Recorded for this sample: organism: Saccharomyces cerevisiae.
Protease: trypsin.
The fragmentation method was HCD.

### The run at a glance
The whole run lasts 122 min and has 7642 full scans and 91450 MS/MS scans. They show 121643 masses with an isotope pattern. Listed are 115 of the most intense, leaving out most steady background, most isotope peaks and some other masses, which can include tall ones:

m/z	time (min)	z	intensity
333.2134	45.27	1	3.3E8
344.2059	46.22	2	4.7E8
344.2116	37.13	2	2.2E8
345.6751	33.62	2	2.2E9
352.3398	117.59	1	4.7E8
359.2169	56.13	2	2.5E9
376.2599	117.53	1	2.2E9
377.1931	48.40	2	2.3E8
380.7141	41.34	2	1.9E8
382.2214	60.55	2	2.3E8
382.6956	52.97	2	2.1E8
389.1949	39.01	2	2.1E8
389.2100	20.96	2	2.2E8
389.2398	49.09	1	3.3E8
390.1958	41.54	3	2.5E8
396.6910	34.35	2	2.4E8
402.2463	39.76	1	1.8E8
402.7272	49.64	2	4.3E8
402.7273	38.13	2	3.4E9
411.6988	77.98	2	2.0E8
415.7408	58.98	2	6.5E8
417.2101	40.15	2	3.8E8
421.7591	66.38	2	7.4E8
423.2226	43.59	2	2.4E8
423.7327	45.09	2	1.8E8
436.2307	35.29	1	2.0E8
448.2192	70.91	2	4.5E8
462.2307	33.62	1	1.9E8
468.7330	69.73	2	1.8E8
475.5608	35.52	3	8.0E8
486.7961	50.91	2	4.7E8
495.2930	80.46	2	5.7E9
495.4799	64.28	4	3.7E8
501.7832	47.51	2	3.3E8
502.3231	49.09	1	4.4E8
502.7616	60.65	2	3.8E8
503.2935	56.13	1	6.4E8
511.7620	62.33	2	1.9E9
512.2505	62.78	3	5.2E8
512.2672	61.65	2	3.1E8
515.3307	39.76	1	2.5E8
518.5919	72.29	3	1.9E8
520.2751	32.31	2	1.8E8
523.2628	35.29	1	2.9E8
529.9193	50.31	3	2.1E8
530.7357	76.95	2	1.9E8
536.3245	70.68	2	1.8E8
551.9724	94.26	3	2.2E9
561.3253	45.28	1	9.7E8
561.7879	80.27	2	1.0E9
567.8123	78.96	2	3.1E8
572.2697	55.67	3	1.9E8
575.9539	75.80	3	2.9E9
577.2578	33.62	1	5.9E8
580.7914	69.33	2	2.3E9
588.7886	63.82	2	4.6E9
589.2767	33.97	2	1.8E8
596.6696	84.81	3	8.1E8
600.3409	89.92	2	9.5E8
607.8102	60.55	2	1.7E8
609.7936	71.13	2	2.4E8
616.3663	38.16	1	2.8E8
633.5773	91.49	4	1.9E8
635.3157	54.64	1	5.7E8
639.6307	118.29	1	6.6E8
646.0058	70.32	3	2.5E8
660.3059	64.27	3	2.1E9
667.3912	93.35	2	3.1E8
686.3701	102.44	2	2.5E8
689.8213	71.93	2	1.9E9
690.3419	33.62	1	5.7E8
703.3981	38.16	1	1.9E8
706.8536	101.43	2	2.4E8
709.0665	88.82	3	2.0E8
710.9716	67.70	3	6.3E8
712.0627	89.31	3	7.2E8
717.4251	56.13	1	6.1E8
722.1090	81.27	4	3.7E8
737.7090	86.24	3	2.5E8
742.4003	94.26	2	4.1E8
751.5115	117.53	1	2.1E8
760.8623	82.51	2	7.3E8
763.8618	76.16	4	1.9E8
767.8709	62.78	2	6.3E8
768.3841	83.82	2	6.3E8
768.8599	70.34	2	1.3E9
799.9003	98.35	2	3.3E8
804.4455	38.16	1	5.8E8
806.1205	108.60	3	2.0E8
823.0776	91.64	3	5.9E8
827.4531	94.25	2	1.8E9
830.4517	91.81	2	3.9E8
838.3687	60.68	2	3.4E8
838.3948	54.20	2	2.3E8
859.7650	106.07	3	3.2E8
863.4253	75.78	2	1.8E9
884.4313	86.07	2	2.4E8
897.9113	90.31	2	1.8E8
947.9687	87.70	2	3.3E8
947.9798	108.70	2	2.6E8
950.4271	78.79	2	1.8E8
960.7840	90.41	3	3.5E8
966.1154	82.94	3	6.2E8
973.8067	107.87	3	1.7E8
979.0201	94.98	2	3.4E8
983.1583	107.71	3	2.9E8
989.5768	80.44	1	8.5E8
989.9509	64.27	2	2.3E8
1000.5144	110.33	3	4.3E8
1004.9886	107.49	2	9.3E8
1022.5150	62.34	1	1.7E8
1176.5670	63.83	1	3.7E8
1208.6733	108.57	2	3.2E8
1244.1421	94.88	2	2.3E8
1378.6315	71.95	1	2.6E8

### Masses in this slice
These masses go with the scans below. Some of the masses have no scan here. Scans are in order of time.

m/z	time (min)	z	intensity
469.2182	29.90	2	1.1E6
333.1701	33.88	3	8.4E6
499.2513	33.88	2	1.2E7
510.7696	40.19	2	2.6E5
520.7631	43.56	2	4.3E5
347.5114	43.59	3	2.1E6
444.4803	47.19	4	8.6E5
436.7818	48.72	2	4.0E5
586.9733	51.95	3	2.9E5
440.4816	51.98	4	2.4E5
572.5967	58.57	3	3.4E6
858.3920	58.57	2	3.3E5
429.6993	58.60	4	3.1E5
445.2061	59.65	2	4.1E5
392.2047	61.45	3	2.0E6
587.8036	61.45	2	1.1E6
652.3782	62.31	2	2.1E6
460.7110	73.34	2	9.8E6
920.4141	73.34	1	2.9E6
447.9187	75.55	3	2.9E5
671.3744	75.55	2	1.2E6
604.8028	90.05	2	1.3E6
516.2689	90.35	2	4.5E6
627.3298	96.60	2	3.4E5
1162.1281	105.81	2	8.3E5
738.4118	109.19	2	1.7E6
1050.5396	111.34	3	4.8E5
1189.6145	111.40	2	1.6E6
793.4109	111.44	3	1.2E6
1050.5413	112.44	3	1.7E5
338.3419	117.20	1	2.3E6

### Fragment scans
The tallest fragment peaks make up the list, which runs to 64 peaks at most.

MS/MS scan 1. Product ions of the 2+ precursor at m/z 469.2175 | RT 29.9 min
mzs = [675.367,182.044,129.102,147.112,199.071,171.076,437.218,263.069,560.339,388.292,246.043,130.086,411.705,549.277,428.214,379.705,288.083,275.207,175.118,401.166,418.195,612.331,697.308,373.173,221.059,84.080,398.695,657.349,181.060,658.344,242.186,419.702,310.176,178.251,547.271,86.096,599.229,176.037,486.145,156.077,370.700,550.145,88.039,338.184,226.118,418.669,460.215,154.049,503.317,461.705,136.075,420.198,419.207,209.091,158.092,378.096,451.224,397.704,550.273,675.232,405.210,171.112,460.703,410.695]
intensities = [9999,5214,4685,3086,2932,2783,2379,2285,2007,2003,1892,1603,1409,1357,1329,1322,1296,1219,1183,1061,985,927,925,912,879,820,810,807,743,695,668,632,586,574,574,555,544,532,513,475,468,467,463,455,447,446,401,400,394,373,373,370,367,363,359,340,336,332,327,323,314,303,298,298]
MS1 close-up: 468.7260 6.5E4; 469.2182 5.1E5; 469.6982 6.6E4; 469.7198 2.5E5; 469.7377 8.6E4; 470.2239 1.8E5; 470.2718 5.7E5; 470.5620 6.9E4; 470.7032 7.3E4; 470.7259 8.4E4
Top hit: DM[+15.9949]N[+0.9840]GDLKK (confident, 99%)
Annotation: y6 at 675.367 | y1-H2O at 129.102 | y1 at 147.112 | b2-CH4SO at 199.071 | prec-CH4SO++ at 437.218 | b2 at 263.069 | y5 at 560.339 | y3 at 388.292 | y1-NH3 at 130.086 | y7++ at 411.705 | y7-CH4SO++ at 379.705 | int N[+0.9840]GD at 288.083 | y2 at 275.207 | int N[+0.9840]GDL at 401.166 | immonium K-NH3 at 84.080 | y6-H2O at 657.349 | y6-NH3 at 658.344 | immonium L/I at 86.096 | b6-CH4SO at 599.229 | b5-CH4SO at 486.145 | b5 at 550.145 | a1 at 88.039 | y6++ at 338.184 | prec-H2O++ at 460.215 | y4 at 503.317 | b3 at 378.096 | prec-NH3++ at 460.703

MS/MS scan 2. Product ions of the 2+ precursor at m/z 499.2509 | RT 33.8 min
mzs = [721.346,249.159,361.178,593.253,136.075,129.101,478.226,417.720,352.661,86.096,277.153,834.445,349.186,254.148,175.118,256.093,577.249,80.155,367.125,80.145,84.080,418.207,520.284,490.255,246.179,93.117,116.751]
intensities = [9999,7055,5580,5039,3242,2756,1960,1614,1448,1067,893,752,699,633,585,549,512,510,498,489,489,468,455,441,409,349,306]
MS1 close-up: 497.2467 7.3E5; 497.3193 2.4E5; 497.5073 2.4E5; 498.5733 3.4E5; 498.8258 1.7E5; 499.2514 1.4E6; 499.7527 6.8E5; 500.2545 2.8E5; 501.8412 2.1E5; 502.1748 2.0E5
Top hit: YIKDESSR (confident, 99%)
Annotation: y6 at 721.346 | a2 at 249.159 | y6++ at 361.178 | y5 at 593.253 | immonium Y at 136.075 | y4 at 478.226 | y7++ at 417.720 | y6-NH3++ at 352.661 | immonium L/I at 86.096 | b2 at 277.153 | y7 at 834.445 | y3 at 349.186 | y1 at 175.118 | immonium K-NH3 at 84.080 | b4 at 520.284 | prec-H2O++ at 490.255

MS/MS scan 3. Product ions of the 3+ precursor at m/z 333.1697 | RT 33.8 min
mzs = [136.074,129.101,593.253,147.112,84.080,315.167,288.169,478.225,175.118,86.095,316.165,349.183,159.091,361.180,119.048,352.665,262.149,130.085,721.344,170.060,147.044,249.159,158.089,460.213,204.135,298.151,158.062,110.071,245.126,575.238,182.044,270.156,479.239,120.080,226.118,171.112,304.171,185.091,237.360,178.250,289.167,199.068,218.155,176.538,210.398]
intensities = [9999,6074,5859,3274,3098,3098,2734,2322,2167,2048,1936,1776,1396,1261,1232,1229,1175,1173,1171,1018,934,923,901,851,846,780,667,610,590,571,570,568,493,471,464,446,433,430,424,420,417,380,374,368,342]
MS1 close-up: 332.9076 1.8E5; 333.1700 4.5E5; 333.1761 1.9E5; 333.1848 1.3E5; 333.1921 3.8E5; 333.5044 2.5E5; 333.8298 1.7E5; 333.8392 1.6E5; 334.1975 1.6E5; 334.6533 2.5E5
The same neutral mass as scan 2, in a different charge state and at about the same time. The peaks in common include that scan's y1, y3, y4, y5, y6 and y6++.
Top hit: YIKDESSR (confident, 99%)
Annotation: immonium Y at 136.074 | y5 at 593.253 | immonium K-NH3 at 84.080 | y4 at 478.225 | y1 at 175.118 | immonium L/I at 86.095 | y3 at 349.183 | y6++ at 361.180 | y6-NH3++ at 352.665 | y2 at 262.149 | y6 at 721.344 | a2 at 249.159 | y4-H2O at 460.213 | y2-NH3 at 245.126 | y5-H2O at 575.238

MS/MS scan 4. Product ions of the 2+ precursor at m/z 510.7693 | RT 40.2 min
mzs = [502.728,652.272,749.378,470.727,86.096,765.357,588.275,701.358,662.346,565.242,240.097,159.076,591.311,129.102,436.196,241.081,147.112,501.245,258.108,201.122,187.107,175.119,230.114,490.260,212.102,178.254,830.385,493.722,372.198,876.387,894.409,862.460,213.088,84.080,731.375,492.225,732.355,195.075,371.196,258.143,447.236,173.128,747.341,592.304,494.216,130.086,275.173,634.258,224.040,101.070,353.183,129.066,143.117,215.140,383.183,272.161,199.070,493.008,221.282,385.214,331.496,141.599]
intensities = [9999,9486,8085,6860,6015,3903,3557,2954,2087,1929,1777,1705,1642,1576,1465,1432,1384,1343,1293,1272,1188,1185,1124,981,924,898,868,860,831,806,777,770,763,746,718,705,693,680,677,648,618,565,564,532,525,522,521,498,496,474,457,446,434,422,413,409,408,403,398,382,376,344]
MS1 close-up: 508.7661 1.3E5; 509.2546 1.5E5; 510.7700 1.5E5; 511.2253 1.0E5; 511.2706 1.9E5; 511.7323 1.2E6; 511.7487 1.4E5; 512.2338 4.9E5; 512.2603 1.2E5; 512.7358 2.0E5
Top hit: TGISATSQQK (confident, 99%)
Annotation: y7 at 749.378 | immonium L/I at 86.096 | y6 at 662.346 | b2 at 159.076 | y5 at 591.311 | y1-H2O at 129.102 | y1 at 147.112 | y4 at 490.260 | y8 at 862.460 | immonium K-NH3 at 84.080 | y7-H2O at 731.375 | y7-NH3 at 732.355 | y2-NH3 at 258.143 | y1-NH3 at 130.086 | y2 at 275.173 | immonium Q at 101.070 | b3 at 272.161
Likely co-fragmented peptide: QEISEM[+15.9949]NR, charge 2, m/z 511.73; its peaks: y1 at 175.119 | b2 at 258.108 | y3 at 436.196 | y4 at 565.242 | y5 at 652.272 | y6 at 765.357

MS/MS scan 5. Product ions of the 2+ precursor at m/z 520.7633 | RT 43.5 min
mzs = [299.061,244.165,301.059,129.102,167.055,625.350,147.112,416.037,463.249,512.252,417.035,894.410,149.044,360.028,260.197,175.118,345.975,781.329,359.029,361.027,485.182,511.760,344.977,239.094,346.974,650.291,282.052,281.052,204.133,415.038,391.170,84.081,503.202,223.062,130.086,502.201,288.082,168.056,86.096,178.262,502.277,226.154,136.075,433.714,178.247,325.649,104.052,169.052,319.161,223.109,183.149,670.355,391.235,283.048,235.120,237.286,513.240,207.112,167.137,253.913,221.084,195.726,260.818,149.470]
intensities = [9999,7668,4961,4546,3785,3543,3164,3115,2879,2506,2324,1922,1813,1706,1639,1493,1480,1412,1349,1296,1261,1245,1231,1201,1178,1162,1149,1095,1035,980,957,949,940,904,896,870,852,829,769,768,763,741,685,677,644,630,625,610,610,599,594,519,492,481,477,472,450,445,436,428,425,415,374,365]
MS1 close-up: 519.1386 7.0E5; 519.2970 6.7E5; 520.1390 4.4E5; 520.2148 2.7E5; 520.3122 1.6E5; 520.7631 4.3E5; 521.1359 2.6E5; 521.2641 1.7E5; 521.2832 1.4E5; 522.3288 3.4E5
Top hit: N[+0.9840]GDKPHMLK (confident, 99%)
Annotation: y1-H2O at 129.102 | y5 at 625.350 | y1 at 147.112 | y8++ at 463.249 | prec-NH3++ at 512.252 | b8 at 894.410 | y2 at 260.197 | b7 at 781.329 | prec-H2O++ at 511.760 | b6 at 650.291 | b7++ at 391.170 | immonium K-NH3 at 84.081 | y1-NH3 at 130.086 | b3 at 288.082 | immonium L/I at 86.096 | b6++ at 325.649 | immonium M at 104.052 | y3 at 391.235 | b5 at 513.240

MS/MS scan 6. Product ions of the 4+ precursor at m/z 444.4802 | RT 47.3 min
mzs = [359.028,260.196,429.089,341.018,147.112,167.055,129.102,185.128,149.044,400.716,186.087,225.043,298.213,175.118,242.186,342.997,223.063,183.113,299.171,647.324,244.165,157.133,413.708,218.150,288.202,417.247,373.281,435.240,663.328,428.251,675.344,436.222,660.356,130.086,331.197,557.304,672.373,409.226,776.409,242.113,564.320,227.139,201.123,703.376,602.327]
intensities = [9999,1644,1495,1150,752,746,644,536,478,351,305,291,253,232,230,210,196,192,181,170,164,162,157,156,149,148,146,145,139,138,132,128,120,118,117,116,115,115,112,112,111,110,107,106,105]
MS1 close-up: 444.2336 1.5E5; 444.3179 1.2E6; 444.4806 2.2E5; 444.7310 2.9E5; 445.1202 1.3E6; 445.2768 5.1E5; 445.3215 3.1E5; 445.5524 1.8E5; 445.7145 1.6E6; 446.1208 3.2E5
Top hit: QVSKPVDVENDAAM[+15.9949]KK (tentative, 60%)
Annotation: y1 at 147.112 | y1-H2O at 129.102 | y1-NH3 at 130.086 | y5 at 564.320

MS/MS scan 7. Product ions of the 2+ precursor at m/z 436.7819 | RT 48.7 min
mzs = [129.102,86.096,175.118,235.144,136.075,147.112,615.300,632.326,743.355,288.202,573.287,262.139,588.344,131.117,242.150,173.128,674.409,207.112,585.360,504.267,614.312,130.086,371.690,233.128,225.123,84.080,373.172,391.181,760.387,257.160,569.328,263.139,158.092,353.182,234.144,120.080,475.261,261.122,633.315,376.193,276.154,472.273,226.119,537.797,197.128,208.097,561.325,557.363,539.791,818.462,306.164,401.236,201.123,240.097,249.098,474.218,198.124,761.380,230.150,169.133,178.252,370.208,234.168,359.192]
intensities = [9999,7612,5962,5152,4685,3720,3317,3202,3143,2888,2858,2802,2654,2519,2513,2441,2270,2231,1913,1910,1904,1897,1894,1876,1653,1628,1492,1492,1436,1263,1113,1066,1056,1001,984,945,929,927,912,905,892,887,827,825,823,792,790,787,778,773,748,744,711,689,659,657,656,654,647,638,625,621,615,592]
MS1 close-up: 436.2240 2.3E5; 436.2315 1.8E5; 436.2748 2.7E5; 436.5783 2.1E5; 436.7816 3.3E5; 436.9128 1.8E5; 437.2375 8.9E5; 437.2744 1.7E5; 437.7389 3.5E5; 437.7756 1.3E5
Top hit: LSSAIILR (doubtful, 30%)
Annotation: immonium L/I at 86.096 | y1 at 175.118 | y2 at 288.202 | a2 at 173.128 | b6 at 585.360 | y1-NH3 at 158.092 | b5 at 472.273 | a6 at 557.363 | b2 at 201.123 | b4 at 359.192

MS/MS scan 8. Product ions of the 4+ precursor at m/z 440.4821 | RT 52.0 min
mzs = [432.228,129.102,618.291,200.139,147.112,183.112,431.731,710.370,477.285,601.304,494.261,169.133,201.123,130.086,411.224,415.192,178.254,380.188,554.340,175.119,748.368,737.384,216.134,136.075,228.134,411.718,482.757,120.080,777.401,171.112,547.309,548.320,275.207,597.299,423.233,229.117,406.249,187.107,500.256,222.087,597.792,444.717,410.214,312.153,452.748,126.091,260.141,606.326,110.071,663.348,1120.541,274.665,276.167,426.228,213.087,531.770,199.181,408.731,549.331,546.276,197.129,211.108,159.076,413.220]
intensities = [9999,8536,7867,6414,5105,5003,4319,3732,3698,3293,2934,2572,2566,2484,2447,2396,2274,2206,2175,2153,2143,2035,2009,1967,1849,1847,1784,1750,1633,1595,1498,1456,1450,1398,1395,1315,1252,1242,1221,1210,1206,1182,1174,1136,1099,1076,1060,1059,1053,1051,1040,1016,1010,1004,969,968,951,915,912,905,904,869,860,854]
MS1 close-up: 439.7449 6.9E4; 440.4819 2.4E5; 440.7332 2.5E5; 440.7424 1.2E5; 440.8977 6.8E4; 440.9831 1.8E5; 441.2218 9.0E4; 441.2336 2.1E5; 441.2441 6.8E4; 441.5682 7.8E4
Top hit: QVSKPVDVENDAAMKK (confident, 99%)
Annotation: y1-H2O at 129.102 | a2 at 200.139 | y1 at 147.112 | y4 at 477.285 | y1-NH3 at 130.086 | int PVDV at 411.224 | b7-NH3 at 737.384 | b2 at 228.134 | b9-H2O++ at 482.757 | y5 at 548.320 | y2 at 275.207 | b11-H2O++ at 597.299 | y3 at 406.249 | y8-H2O++ at 444.717 | int PVD at 312.153 | y6 at 663.348 | y5++ at 274.665 | b2-NH3 at 211.108

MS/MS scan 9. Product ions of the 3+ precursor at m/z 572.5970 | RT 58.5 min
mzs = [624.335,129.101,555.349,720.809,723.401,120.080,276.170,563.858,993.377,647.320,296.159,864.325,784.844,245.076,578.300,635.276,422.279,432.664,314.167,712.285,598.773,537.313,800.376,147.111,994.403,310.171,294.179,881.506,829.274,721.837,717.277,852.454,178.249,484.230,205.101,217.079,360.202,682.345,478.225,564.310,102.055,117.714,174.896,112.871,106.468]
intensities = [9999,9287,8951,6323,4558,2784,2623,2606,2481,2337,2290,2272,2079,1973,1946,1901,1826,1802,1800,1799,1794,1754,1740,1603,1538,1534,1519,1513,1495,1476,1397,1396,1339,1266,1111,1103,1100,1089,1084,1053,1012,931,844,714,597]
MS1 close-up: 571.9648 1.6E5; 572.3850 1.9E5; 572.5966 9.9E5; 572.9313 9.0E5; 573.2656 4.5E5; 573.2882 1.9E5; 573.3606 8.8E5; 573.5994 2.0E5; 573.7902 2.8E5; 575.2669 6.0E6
Top hit: FKN[+0.9840]EDNDEVSDKFK (fairly confident, 90%)
Annotation: y5 at 624.335 | y1-H2O at 129.101 | y12++ at 720.809 | y6 at 723.401 | immonium F at 120.080 | b2 at 276.170 | b8 at 993.377 | b7 at 864.325 | y13++ at 784.844 | int N[+0.9840]E at 245.076 | b5 at 635.276 | y3 at 422.279 | b7++ at 432.664 | y12-NH3++ at 712.285 | y10++ at 598.773 | y4 at 537.313 | y1 at 147.111 | y2 at 294.179 | y7 at 852.454 | int N[+0.9840]E-CO at 217.079 | int SDKF at 478.225 | immonium E at 102.055

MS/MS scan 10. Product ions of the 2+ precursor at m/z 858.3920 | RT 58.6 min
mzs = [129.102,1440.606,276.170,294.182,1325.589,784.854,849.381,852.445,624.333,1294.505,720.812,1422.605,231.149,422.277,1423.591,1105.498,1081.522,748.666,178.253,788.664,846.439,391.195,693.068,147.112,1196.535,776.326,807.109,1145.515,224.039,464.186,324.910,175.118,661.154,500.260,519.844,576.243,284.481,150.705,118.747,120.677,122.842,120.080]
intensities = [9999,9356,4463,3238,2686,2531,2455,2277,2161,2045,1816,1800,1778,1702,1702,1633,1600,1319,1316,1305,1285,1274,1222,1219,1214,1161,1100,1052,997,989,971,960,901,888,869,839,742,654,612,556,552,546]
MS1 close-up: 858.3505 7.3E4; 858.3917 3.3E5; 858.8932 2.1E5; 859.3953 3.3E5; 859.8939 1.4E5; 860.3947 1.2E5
The same neutral mass as scan 9, at another charge and at about the same time. Shared peaks include that scan's b2, y1, y2, y3, y5, y7, y12++ and y13++.
Top hit: FKN[+0.9840]EDNDEVSDKFK (confident, 99%)
Annotation: y1-H2O at 129.102 | y12 at 1440.606 | b2 at 276.170 | y2 at 294.182 | y11 at 1325.589 | y13++ at 784.854 | prec-H2O++ at 849.381 | y7 at 852.445 | y5 at 624.333 | b11 at 1294.505 | y12++ at 720.812 | b12 at 1422.605 | y3 at 422.277 | y12-NH3 at 1423.591 | y9 at 1081.522 | b3 at 391.195 | y1 at 147.112 | y10 at 1196.535 | b13-H2O++ at 776.326 | immonium F at 120.080

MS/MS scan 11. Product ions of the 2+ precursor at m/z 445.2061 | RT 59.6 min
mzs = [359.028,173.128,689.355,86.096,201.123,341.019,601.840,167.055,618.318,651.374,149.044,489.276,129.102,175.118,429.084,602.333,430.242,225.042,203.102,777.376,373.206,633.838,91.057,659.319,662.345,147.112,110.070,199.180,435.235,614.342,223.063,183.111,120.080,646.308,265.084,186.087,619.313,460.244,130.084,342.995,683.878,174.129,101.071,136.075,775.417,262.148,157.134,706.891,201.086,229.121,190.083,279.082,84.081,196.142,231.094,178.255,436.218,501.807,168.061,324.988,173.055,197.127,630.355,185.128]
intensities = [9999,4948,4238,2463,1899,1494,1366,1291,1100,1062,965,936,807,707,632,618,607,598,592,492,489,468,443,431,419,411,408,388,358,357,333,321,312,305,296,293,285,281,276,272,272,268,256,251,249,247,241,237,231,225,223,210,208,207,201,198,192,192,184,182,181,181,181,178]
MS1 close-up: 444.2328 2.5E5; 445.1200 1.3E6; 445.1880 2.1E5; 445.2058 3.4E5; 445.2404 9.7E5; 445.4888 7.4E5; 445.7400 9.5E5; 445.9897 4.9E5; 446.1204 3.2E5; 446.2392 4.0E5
Top hit: TENDPWK (leaning, 70%)
Annotation: y1-H2O at 129.102 | y3 at 430.242 | a2 at 203.102 | y5 at 659.319 | y1 at 147.112 | y1-NH3 at 130.084 | immonium K-NH3 at 84.081 | b2 at 231.094

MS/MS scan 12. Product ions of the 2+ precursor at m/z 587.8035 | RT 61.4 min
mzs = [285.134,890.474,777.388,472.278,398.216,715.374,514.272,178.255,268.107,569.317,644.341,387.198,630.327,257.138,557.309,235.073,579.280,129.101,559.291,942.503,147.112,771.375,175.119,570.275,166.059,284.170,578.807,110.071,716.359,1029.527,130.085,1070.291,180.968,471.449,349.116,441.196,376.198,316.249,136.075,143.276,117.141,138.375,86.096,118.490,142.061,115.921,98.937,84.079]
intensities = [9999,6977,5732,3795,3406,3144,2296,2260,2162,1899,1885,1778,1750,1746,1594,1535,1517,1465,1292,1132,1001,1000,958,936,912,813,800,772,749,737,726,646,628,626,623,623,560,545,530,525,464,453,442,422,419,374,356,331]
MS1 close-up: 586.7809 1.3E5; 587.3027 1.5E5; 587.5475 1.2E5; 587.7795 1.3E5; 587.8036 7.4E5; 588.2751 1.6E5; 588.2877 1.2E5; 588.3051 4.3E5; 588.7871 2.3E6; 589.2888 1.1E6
Top hit: FHIFASTSHK (confident, 99%)
Annotation: b2 at 285.134 | y8 at 890.474 | y7 at 777.388 | b3 at 398.216 | y9++ at 514.272 | y6 at 630.327 | a2 at 257.138 | prec-NH3++ at 579.280 | y1-H2O at 129.101 | y5 at 559.291 | y1 at 147.112 | y2 at 284.170 | prec-H2O++ at 578.807 | immonium H at 110.071 | y1-NH3 at 130.085 | immonium L/I at 86.096 | immonium K-NH3 at 84.079

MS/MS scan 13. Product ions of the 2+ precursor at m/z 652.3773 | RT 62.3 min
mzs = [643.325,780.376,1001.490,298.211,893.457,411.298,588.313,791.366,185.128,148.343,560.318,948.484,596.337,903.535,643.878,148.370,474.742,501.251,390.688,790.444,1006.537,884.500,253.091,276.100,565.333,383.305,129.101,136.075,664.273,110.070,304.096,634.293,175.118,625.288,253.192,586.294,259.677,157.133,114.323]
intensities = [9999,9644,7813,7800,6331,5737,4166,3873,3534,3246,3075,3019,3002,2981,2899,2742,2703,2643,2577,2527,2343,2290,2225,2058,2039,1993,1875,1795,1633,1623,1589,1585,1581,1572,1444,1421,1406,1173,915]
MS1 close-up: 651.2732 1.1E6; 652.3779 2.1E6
Top hit: LALLLHGSQSHK (confident, 99%)
Annotation: y6 at 643.325 | y7 at 780.376 | b3 at 298.211 | y8 at 893.457 | b4 at 411.298 | b2 at 185.128 | y10++ at 560.318 | y7++ at 390.688 | y9 at 1006.537 | y1-H2O at 129.101 | immonium H at 110.070 | y5 at 586.294 | a2 at 157.133

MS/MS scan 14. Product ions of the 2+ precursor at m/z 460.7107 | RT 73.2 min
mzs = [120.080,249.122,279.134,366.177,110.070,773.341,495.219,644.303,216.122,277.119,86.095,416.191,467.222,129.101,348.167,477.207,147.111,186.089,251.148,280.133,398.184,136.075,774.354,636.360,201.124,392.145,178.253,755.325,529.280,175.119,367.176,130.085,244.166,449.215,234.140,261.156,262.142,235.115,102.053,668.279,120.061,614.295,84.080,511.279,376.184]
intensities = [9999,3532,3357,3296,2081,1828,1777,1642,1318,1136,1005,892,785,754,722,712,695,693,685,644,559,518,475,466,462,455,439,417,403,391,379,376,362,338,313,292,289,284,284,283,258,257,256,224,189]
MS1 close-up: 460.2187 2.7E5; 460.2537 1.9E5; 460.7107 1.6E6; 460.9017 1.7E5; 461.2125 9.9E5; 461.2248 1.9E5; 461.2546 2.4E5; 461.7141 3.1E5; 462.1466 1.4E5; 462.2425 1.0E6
Top hit: FEDIHPY (confident, 98%)
Annotation: immonium F at 120.080 | a2 at 249.122 | y2 at 279.134 | int DIH at 366.177 | immonium H at 110.070 | y6 at 773.341 | int EDIH at 495.219 | y5 at 644.303 | b2 at 277.119 | immonium L/I at 86.095 | y3 at 416.191 | int IH at 251.148 | y3-H2O at 398.184 | immonium Y at 136.075 | b3 at 392.145 | y6-H2O at 755.325 | y4 at 529.280 | immonium E at 102.053

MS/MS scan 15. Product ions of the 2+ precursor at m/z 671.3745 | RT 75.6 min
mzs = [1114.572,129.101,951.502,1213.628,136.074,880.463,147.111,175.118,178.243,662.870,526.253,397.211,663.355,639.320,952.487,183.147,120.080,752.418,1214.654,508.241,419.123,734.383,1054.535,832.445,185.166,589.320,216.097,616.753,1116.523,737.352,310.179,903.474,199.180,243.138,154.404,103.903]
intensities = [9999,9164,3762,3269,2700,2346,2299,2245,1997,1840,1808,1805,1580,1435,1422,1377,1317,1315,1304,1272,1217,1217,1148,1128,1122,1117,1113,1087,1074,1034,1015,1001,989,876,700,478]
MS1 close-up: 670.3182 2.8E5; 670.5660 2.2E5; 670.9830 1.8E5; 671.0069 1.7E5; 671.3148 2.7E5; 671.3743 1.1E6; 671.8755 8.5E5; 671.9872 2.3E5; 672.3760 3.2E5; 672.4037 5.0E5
Top hit: KVYAQLLESYK (confident, 99%)
Annotation: y9 at 1114.572 | y1-H2O at 129.101 | y8 at 951.502 | y10 at 1213.628 | immonium Y at 136.074 | y7 at 880.463 | y1 at 147.111 | prec-NH3++ at 662.870 | y4 at 526.253 | y3 at 397.211 | y5 at 639.320 | y6 at 752.418 | y4-H2O at 508.241 | b10-H2O++ at 589.320 | y2 at 310.179

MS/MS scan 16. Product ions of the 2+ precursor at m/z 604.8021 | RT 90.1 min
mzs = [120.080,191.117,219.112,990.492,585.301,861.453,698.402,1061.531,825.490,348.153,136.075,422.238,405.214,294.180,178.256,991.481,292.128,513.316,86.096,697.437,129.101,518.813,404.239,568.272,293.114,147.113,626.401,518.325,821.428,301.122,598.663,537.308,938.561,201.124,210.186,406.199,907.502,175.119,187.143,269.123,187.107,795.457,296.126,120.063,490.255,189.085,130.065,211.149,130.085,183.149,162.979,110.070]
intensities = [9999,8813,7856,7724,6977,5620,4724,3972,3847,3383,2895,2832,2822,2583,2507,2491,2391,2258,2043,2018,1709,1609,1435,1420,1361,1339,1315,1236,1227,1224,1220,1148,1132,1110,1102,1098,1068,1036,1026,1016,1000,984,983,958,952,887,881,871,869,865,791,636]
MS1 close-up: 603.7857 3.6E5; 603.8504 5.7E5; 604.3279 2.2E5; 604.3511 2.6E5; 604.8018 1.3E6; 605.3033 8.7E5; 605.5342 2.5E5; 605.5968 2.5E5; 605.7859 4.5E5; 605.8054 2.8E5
Top hit: FAEYIYQFK (confident, 99%)
Annotation: immonium F at 120.080 | a2 at 191.117 | b2 at 219.112 | y7 at 990.492 | y4 at 585.301 | y6 at 861.453 | y8 at 1061.531 | b3 at 348.153 | immonium Y at 136.075 | y3 at 422.238 | y3-NH3 at 405.214 | y2 at 294.180 | int YQ at 292.128 | immonium L/I at 86.096 | y1-H2O at 129.101 | y4-NH3 at 568.272 | int EY at 293.114 | y1 at 147.113 | int EYI at 406.199 | y1-NH3 at 130.085

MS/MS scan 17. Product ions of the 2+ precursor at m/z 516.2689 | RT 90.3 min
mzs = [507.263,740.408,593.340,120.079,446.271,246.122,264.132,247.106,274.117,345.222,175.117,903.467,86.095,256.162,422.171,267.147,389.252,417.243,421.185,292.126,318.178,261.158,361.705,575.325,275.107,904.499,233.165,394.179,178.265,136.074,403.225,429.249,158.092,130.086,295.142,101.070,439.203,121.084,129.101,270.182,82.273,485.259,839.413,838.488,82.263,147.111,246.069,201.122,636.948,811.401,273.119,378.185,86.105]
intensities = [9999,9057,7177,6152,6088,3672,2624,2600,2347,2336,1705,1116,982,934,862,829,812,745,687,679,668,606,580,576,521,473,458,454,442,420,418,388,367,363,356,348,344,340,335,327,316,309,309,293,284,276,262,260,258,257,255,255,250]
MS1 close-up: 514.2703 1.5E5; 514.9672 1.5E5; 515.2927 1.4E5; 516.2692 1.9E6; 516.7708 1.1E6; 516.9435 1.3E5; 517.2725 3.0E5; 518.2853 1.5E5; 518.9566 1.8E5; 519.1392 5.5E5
Top hit: QYFFTGLR (confident, 99%)
Annotation: prec-H2O++ at 507.263 | y6 at 740.408 | y5 at 593.340 | immonium F at 120.079 | y4 at 446.271 | a2 at 264.132 | b2-H2O at 274.117 | y3 at 345.222 | y1 at 175.117 | y7 at 903.467 | immonium L/I at 86.095 | b3-NH3 at 422.171 | int FF-CO at 267.147 | b3-H2O at 421.185 | b2 at 292.126 | y6-H2O++ at 361.705 | y5-H2O at 575.325 | b2-NH3 at 275.107 | immonium Y at 136.074 | y4-NH3 at 429.249 | y1-NH3 at 158.092 | int FF at 295.142 | a1 at 101.070 | b3 at 439.203 | immonium F isotope at 121.084 | b7-H2O at 839.413

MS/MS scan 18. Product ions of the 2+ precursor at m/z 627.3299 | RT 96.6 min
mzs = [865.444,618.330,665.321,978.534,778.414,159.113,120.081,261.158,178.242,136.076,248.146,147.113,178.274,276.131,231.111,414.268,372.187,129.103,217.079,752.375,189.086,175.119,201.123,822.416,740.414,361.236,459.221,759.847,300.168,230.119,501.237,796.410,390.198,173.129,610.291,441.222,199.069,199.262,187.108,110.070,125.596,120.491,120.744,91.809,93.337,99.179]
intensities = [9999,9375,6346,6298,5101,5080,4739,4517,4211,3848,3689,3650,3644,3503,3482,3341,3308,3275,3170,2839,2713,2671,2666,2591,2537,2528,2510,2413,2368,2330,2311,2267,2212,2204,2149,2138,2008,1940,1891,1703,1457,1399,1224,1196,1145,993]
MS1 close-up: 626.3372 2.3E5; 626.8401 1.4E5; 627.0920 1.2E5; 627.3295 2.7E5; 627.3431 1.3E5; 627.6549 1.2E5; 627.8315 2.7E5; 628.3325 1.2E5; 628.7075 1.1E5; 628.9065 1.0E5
Top hit: QFLSLFQENK (confident, 99%)
Annotation: y7 at 865.444 | prec-H2O++ at 618.330 | y5 at 665.321 | y8 at 978.534 | y6 at 778.414 | immonium F at 120.081 | y2 at 261.158 | y1 at 147.113 | b2 at 276.131 | b3-NH3 at 372.187 | y1-H2O at 129.103 | int LS at 201.123 | b4-NH3 at 459.221 | y4-NH3 at 501.237 | y3 at 390.198 | int LS-CO at 173.129

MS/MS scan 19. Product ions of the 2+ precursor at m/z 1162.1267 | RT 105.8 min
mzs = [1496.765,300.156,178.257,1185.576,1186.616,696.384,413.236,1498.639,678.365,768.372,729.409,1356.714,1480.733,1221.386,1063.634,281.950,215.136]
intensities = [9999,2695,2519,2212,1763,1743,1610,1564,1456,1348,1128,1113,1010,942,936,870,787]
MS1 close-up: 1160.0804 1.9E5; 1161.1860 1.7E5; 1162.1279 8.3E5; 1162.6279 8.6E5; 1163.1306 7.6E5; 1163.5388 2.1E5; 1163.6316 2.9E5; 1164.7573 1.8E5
Top hit: LGEIVTTIPTIGFNVETVEYK (fairly confident, 90%)
Annotation: y13 at 1496.765 | b3 at 300.156 | y10 at 1185.576 | b7-H2O at 696.384 | b4 at 413.236 | y6 at 768.372

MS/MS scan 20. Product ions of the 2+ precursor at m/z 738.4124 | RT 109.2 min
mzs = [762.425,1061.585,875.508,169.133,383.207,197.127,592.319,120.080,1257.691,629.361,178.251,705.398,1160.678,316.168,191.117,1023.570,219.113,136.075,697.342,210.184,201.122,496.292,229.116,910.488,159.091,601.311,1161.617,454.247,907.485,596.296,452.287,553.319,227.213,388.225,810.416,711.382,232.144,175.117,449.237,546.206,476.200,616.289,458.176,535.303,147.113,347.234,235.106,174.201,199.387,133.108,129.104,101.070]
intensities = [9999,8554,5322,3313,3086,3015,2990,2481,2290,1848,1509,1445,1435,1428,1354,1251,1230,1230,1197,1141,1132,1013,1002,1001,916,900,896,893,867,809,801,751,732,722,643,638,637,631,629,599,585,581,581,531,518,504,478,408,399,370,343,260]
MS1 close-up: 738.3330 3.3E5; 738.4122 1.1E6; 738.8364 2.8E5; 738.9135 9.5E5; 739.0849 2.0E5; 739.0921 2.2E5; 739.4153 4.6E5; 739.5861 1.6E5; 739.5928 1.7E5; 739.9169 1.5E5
Top hit: AFPVWLGIGFGVGR (confident, 99%)
Annotation: y8 at 762.425 | y10 at 1061.585 | y9 at 875.508 | int PV-CO at 169.133 | int PVW at 383.207 | int PV at 197.127 | y6 at 592.319 | immonium F at 120.080 | y12 at 1257.691 | y12++ at 629.361 | y7 at 705.398 | y11 at 1160.678 | b3 at 316.168 | a2 at 191.117 | b2 at 219.113 | int PVWL at 496.292 | immonium W at 159.091 | b5 at 601.311 | y4 at 388.225 | y2 at 232.144 | y1 at 175.117 | y5 at 535.303

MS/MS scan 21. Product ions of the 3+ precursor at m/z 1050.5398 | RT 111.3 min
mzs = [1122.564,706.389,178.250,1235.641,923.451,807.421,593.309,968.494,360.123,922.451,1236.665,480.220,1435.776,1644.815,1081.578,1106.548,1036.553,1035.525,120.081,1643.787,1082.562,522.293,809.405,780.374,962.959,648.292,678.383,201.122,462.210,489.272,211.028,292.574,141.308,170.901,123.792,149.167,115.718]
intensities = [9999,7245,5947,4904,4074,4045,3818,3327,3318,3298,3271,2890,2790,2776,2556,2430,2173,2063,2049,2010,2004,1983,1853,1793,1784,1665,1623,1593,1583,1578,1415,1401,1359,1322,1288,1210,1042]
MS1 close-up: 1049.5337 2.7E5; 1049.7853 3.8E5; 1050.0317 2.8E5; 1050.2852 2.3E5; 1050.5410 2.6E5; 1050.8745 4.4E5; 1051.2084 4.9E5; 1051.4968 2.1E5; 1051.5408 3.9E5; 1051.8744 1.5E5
Top hit: EHNVLIFDLGGGTFDVSLLSIDEGVFEVK (fairly confident, 90%)
Annotation: y10 at 1122.564 | b6 at 706.389 | y11 at 1235.641 | y7 at 807.421 | b5 at 593.309 | b8 at 968.494 | y8 at 922.451 | b4 at 480.220 | y13 at 1435.776 | b9 at 1081.578 | y9 at 1035.525 | immonium F at 120.081 | y21-H2O++ at 1082.562 | y4 at 522.293 | y6 at 678.383 | int SL at 201.122 | b4-H2O at 462.210 | int LIFD at 489.272

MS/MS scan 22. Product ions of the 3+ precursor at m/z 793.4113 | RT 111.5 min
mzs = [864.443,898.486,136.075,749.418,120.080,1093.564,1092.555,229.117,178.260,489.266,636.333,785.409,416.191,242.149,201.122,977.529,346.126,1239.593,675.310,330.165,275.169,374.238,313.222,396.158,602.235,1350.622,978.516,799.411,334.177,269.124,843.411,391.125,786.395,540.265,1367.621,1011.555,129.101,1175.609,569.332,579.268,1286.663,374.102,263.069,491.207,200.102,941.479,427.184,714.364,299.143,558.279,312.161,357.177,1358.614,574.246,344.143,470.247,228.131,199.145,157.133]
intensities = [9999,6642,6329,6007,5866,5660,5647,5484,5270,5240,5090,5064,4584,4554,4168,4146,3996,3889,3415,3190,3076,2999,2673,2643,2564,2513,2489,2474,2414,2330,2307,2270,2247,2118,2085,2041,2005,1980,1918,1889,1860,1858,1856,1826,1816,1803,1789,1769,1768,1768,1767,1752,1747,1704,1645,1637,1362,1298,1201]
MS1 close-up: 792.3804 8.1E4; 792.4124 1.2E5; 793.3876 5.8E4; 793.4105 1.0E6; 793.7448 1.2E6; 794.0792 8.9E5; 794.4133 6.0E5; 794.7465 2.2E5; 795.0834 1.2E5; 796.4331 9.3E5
Top hit: LAGVEVSELIQM[+15.9949]DLDLFDVQK (confident, 99%)
Annotation: y7 at 864.443 | b9 at 898.486 | y6 at 749.418 | immonium F at 120.080 | y9 isotope at 1093.564 | y9 at 1092.555 | int VE at 229.117 | y4 at 489.266 | y5 at 636.333 | b8 at 785.409 | b3 at 242.149 | int VE-CO at 201.122 | y8 at 977.529 | y10 at 1239.593 | int SEL at 330.165 | y2 at 275.169 | y3 at 374.238 | y11-NH3 at 1350.622 | int QM[+15.9949]D at 391.125 | y1-H2O at 129.101 | b6 at 569.332 | b12 at 1286.663 | int M[+15.9949]D at 263.069 | int AGVE at 357.177 | int DLD at 344.143 | a2 at 157.133

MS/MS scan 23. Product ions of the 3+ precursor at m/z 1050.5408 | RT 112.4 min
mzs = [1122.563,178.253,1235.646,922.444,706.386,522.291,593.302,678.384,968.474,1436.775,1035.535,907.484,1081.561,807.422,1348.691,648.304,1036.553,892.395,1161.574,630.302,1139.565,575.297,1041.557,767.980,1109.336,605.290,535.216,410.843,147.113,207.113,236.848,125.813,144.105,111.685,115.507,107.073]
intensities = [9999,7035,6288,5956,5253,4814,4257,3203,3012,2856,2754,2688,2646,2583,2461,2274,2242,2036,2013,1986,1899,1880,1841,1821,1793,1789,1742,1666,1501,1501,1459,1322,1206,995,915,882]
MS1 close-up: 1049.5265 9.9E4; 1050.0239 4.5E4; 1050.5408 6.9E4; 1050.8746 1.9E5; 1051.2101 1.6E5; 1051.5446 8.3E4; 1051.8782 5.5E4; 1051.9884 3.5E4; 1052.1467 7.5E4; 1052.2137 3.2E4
The same precursor as scan 21. Shared peaks include scan 21's b9, y4, y6, y7, y8, y9, y10 and y11.
Top hit: EHNVLIFDLGGGTFDVSLLSIDEGVFEVK (fairly confident, 90%)
Annotation: y10 at 1122.563 | y11 at 1235.646 | y8 at 922.444 | b6 at 706.386 | y4 at 522.291 | b5 at 593.302 | y6 at 678.384 | b8 at 968.474 | y9 at 1035.535 | b9 at 1081.561 | y7 at 807.422 | b5-H2O at 575.297 | y1 at 147.113

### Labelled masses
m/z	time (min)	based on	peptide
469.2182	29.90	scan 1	DM[+15.9949]N[+0.9840]GDLKK
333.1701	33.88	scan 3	YIKDESSR
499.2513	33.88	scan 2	YIKDESSR
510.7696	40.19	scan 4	TGISATSQQK
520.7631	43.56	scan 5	N[+0.9840]GDKPHMLK
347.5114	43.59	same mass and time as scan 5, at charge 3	N[+0.9840]GDKPHMLK
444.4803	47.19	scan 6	QVSKPVDVENDAAM[+15.9949]KK (uncertain)
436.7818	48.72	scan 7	LSSAIILR (only a guess)
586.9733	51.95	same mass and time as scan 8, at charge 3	QVSKPVDVENDAAMKK
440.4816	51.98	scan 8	QVSKPVDVENDAAMKK
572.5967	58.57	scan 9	FKN[+0.9840]EDNDEVSDKFK
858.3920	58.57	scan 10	FKN[+0.9840]EDNDEVSDKFK
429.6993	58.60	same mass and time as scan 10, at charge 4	FKN[+0.9840]EDNDEVSDKFK
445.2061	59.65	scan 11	TENDPWK (uncertain)
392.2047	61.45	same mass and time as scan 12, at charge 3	FHIFASTSHK
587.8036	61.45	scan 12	FHIFASTSHK
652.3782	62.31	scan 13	LALLLHGSQSHK
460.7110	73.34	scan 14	FEDIHPY
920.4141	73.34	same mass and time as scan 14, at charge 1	FEDIHPY
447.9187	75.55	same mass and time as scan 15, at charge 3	KVYAQLLESYK
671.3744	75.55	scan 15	KVYAQLLESYK
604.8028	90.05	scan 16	FAEYIYQFK
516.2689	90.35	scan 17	QYFFTGLR
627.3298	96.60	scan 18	QFLSLFQENK
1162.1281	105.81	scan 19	LGEIVTTIPTIGFNVETVEYK
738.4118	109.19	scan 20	AFPVWLGIGFGVGR
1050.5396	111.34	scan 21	EHNVLIFDLGGGTFDVSLLSIDEGVFEVK
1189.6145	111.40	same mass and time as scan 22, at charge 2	LAGVEVSELIQM[+15.9949]DLDLFDVQK
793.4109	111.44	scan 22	LAGVEVSELIQM[+15.9949]DLDLFDVQK
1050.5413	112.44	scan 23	EHNVLIFDLGGGTFDVSLLSIDEGVFEVK
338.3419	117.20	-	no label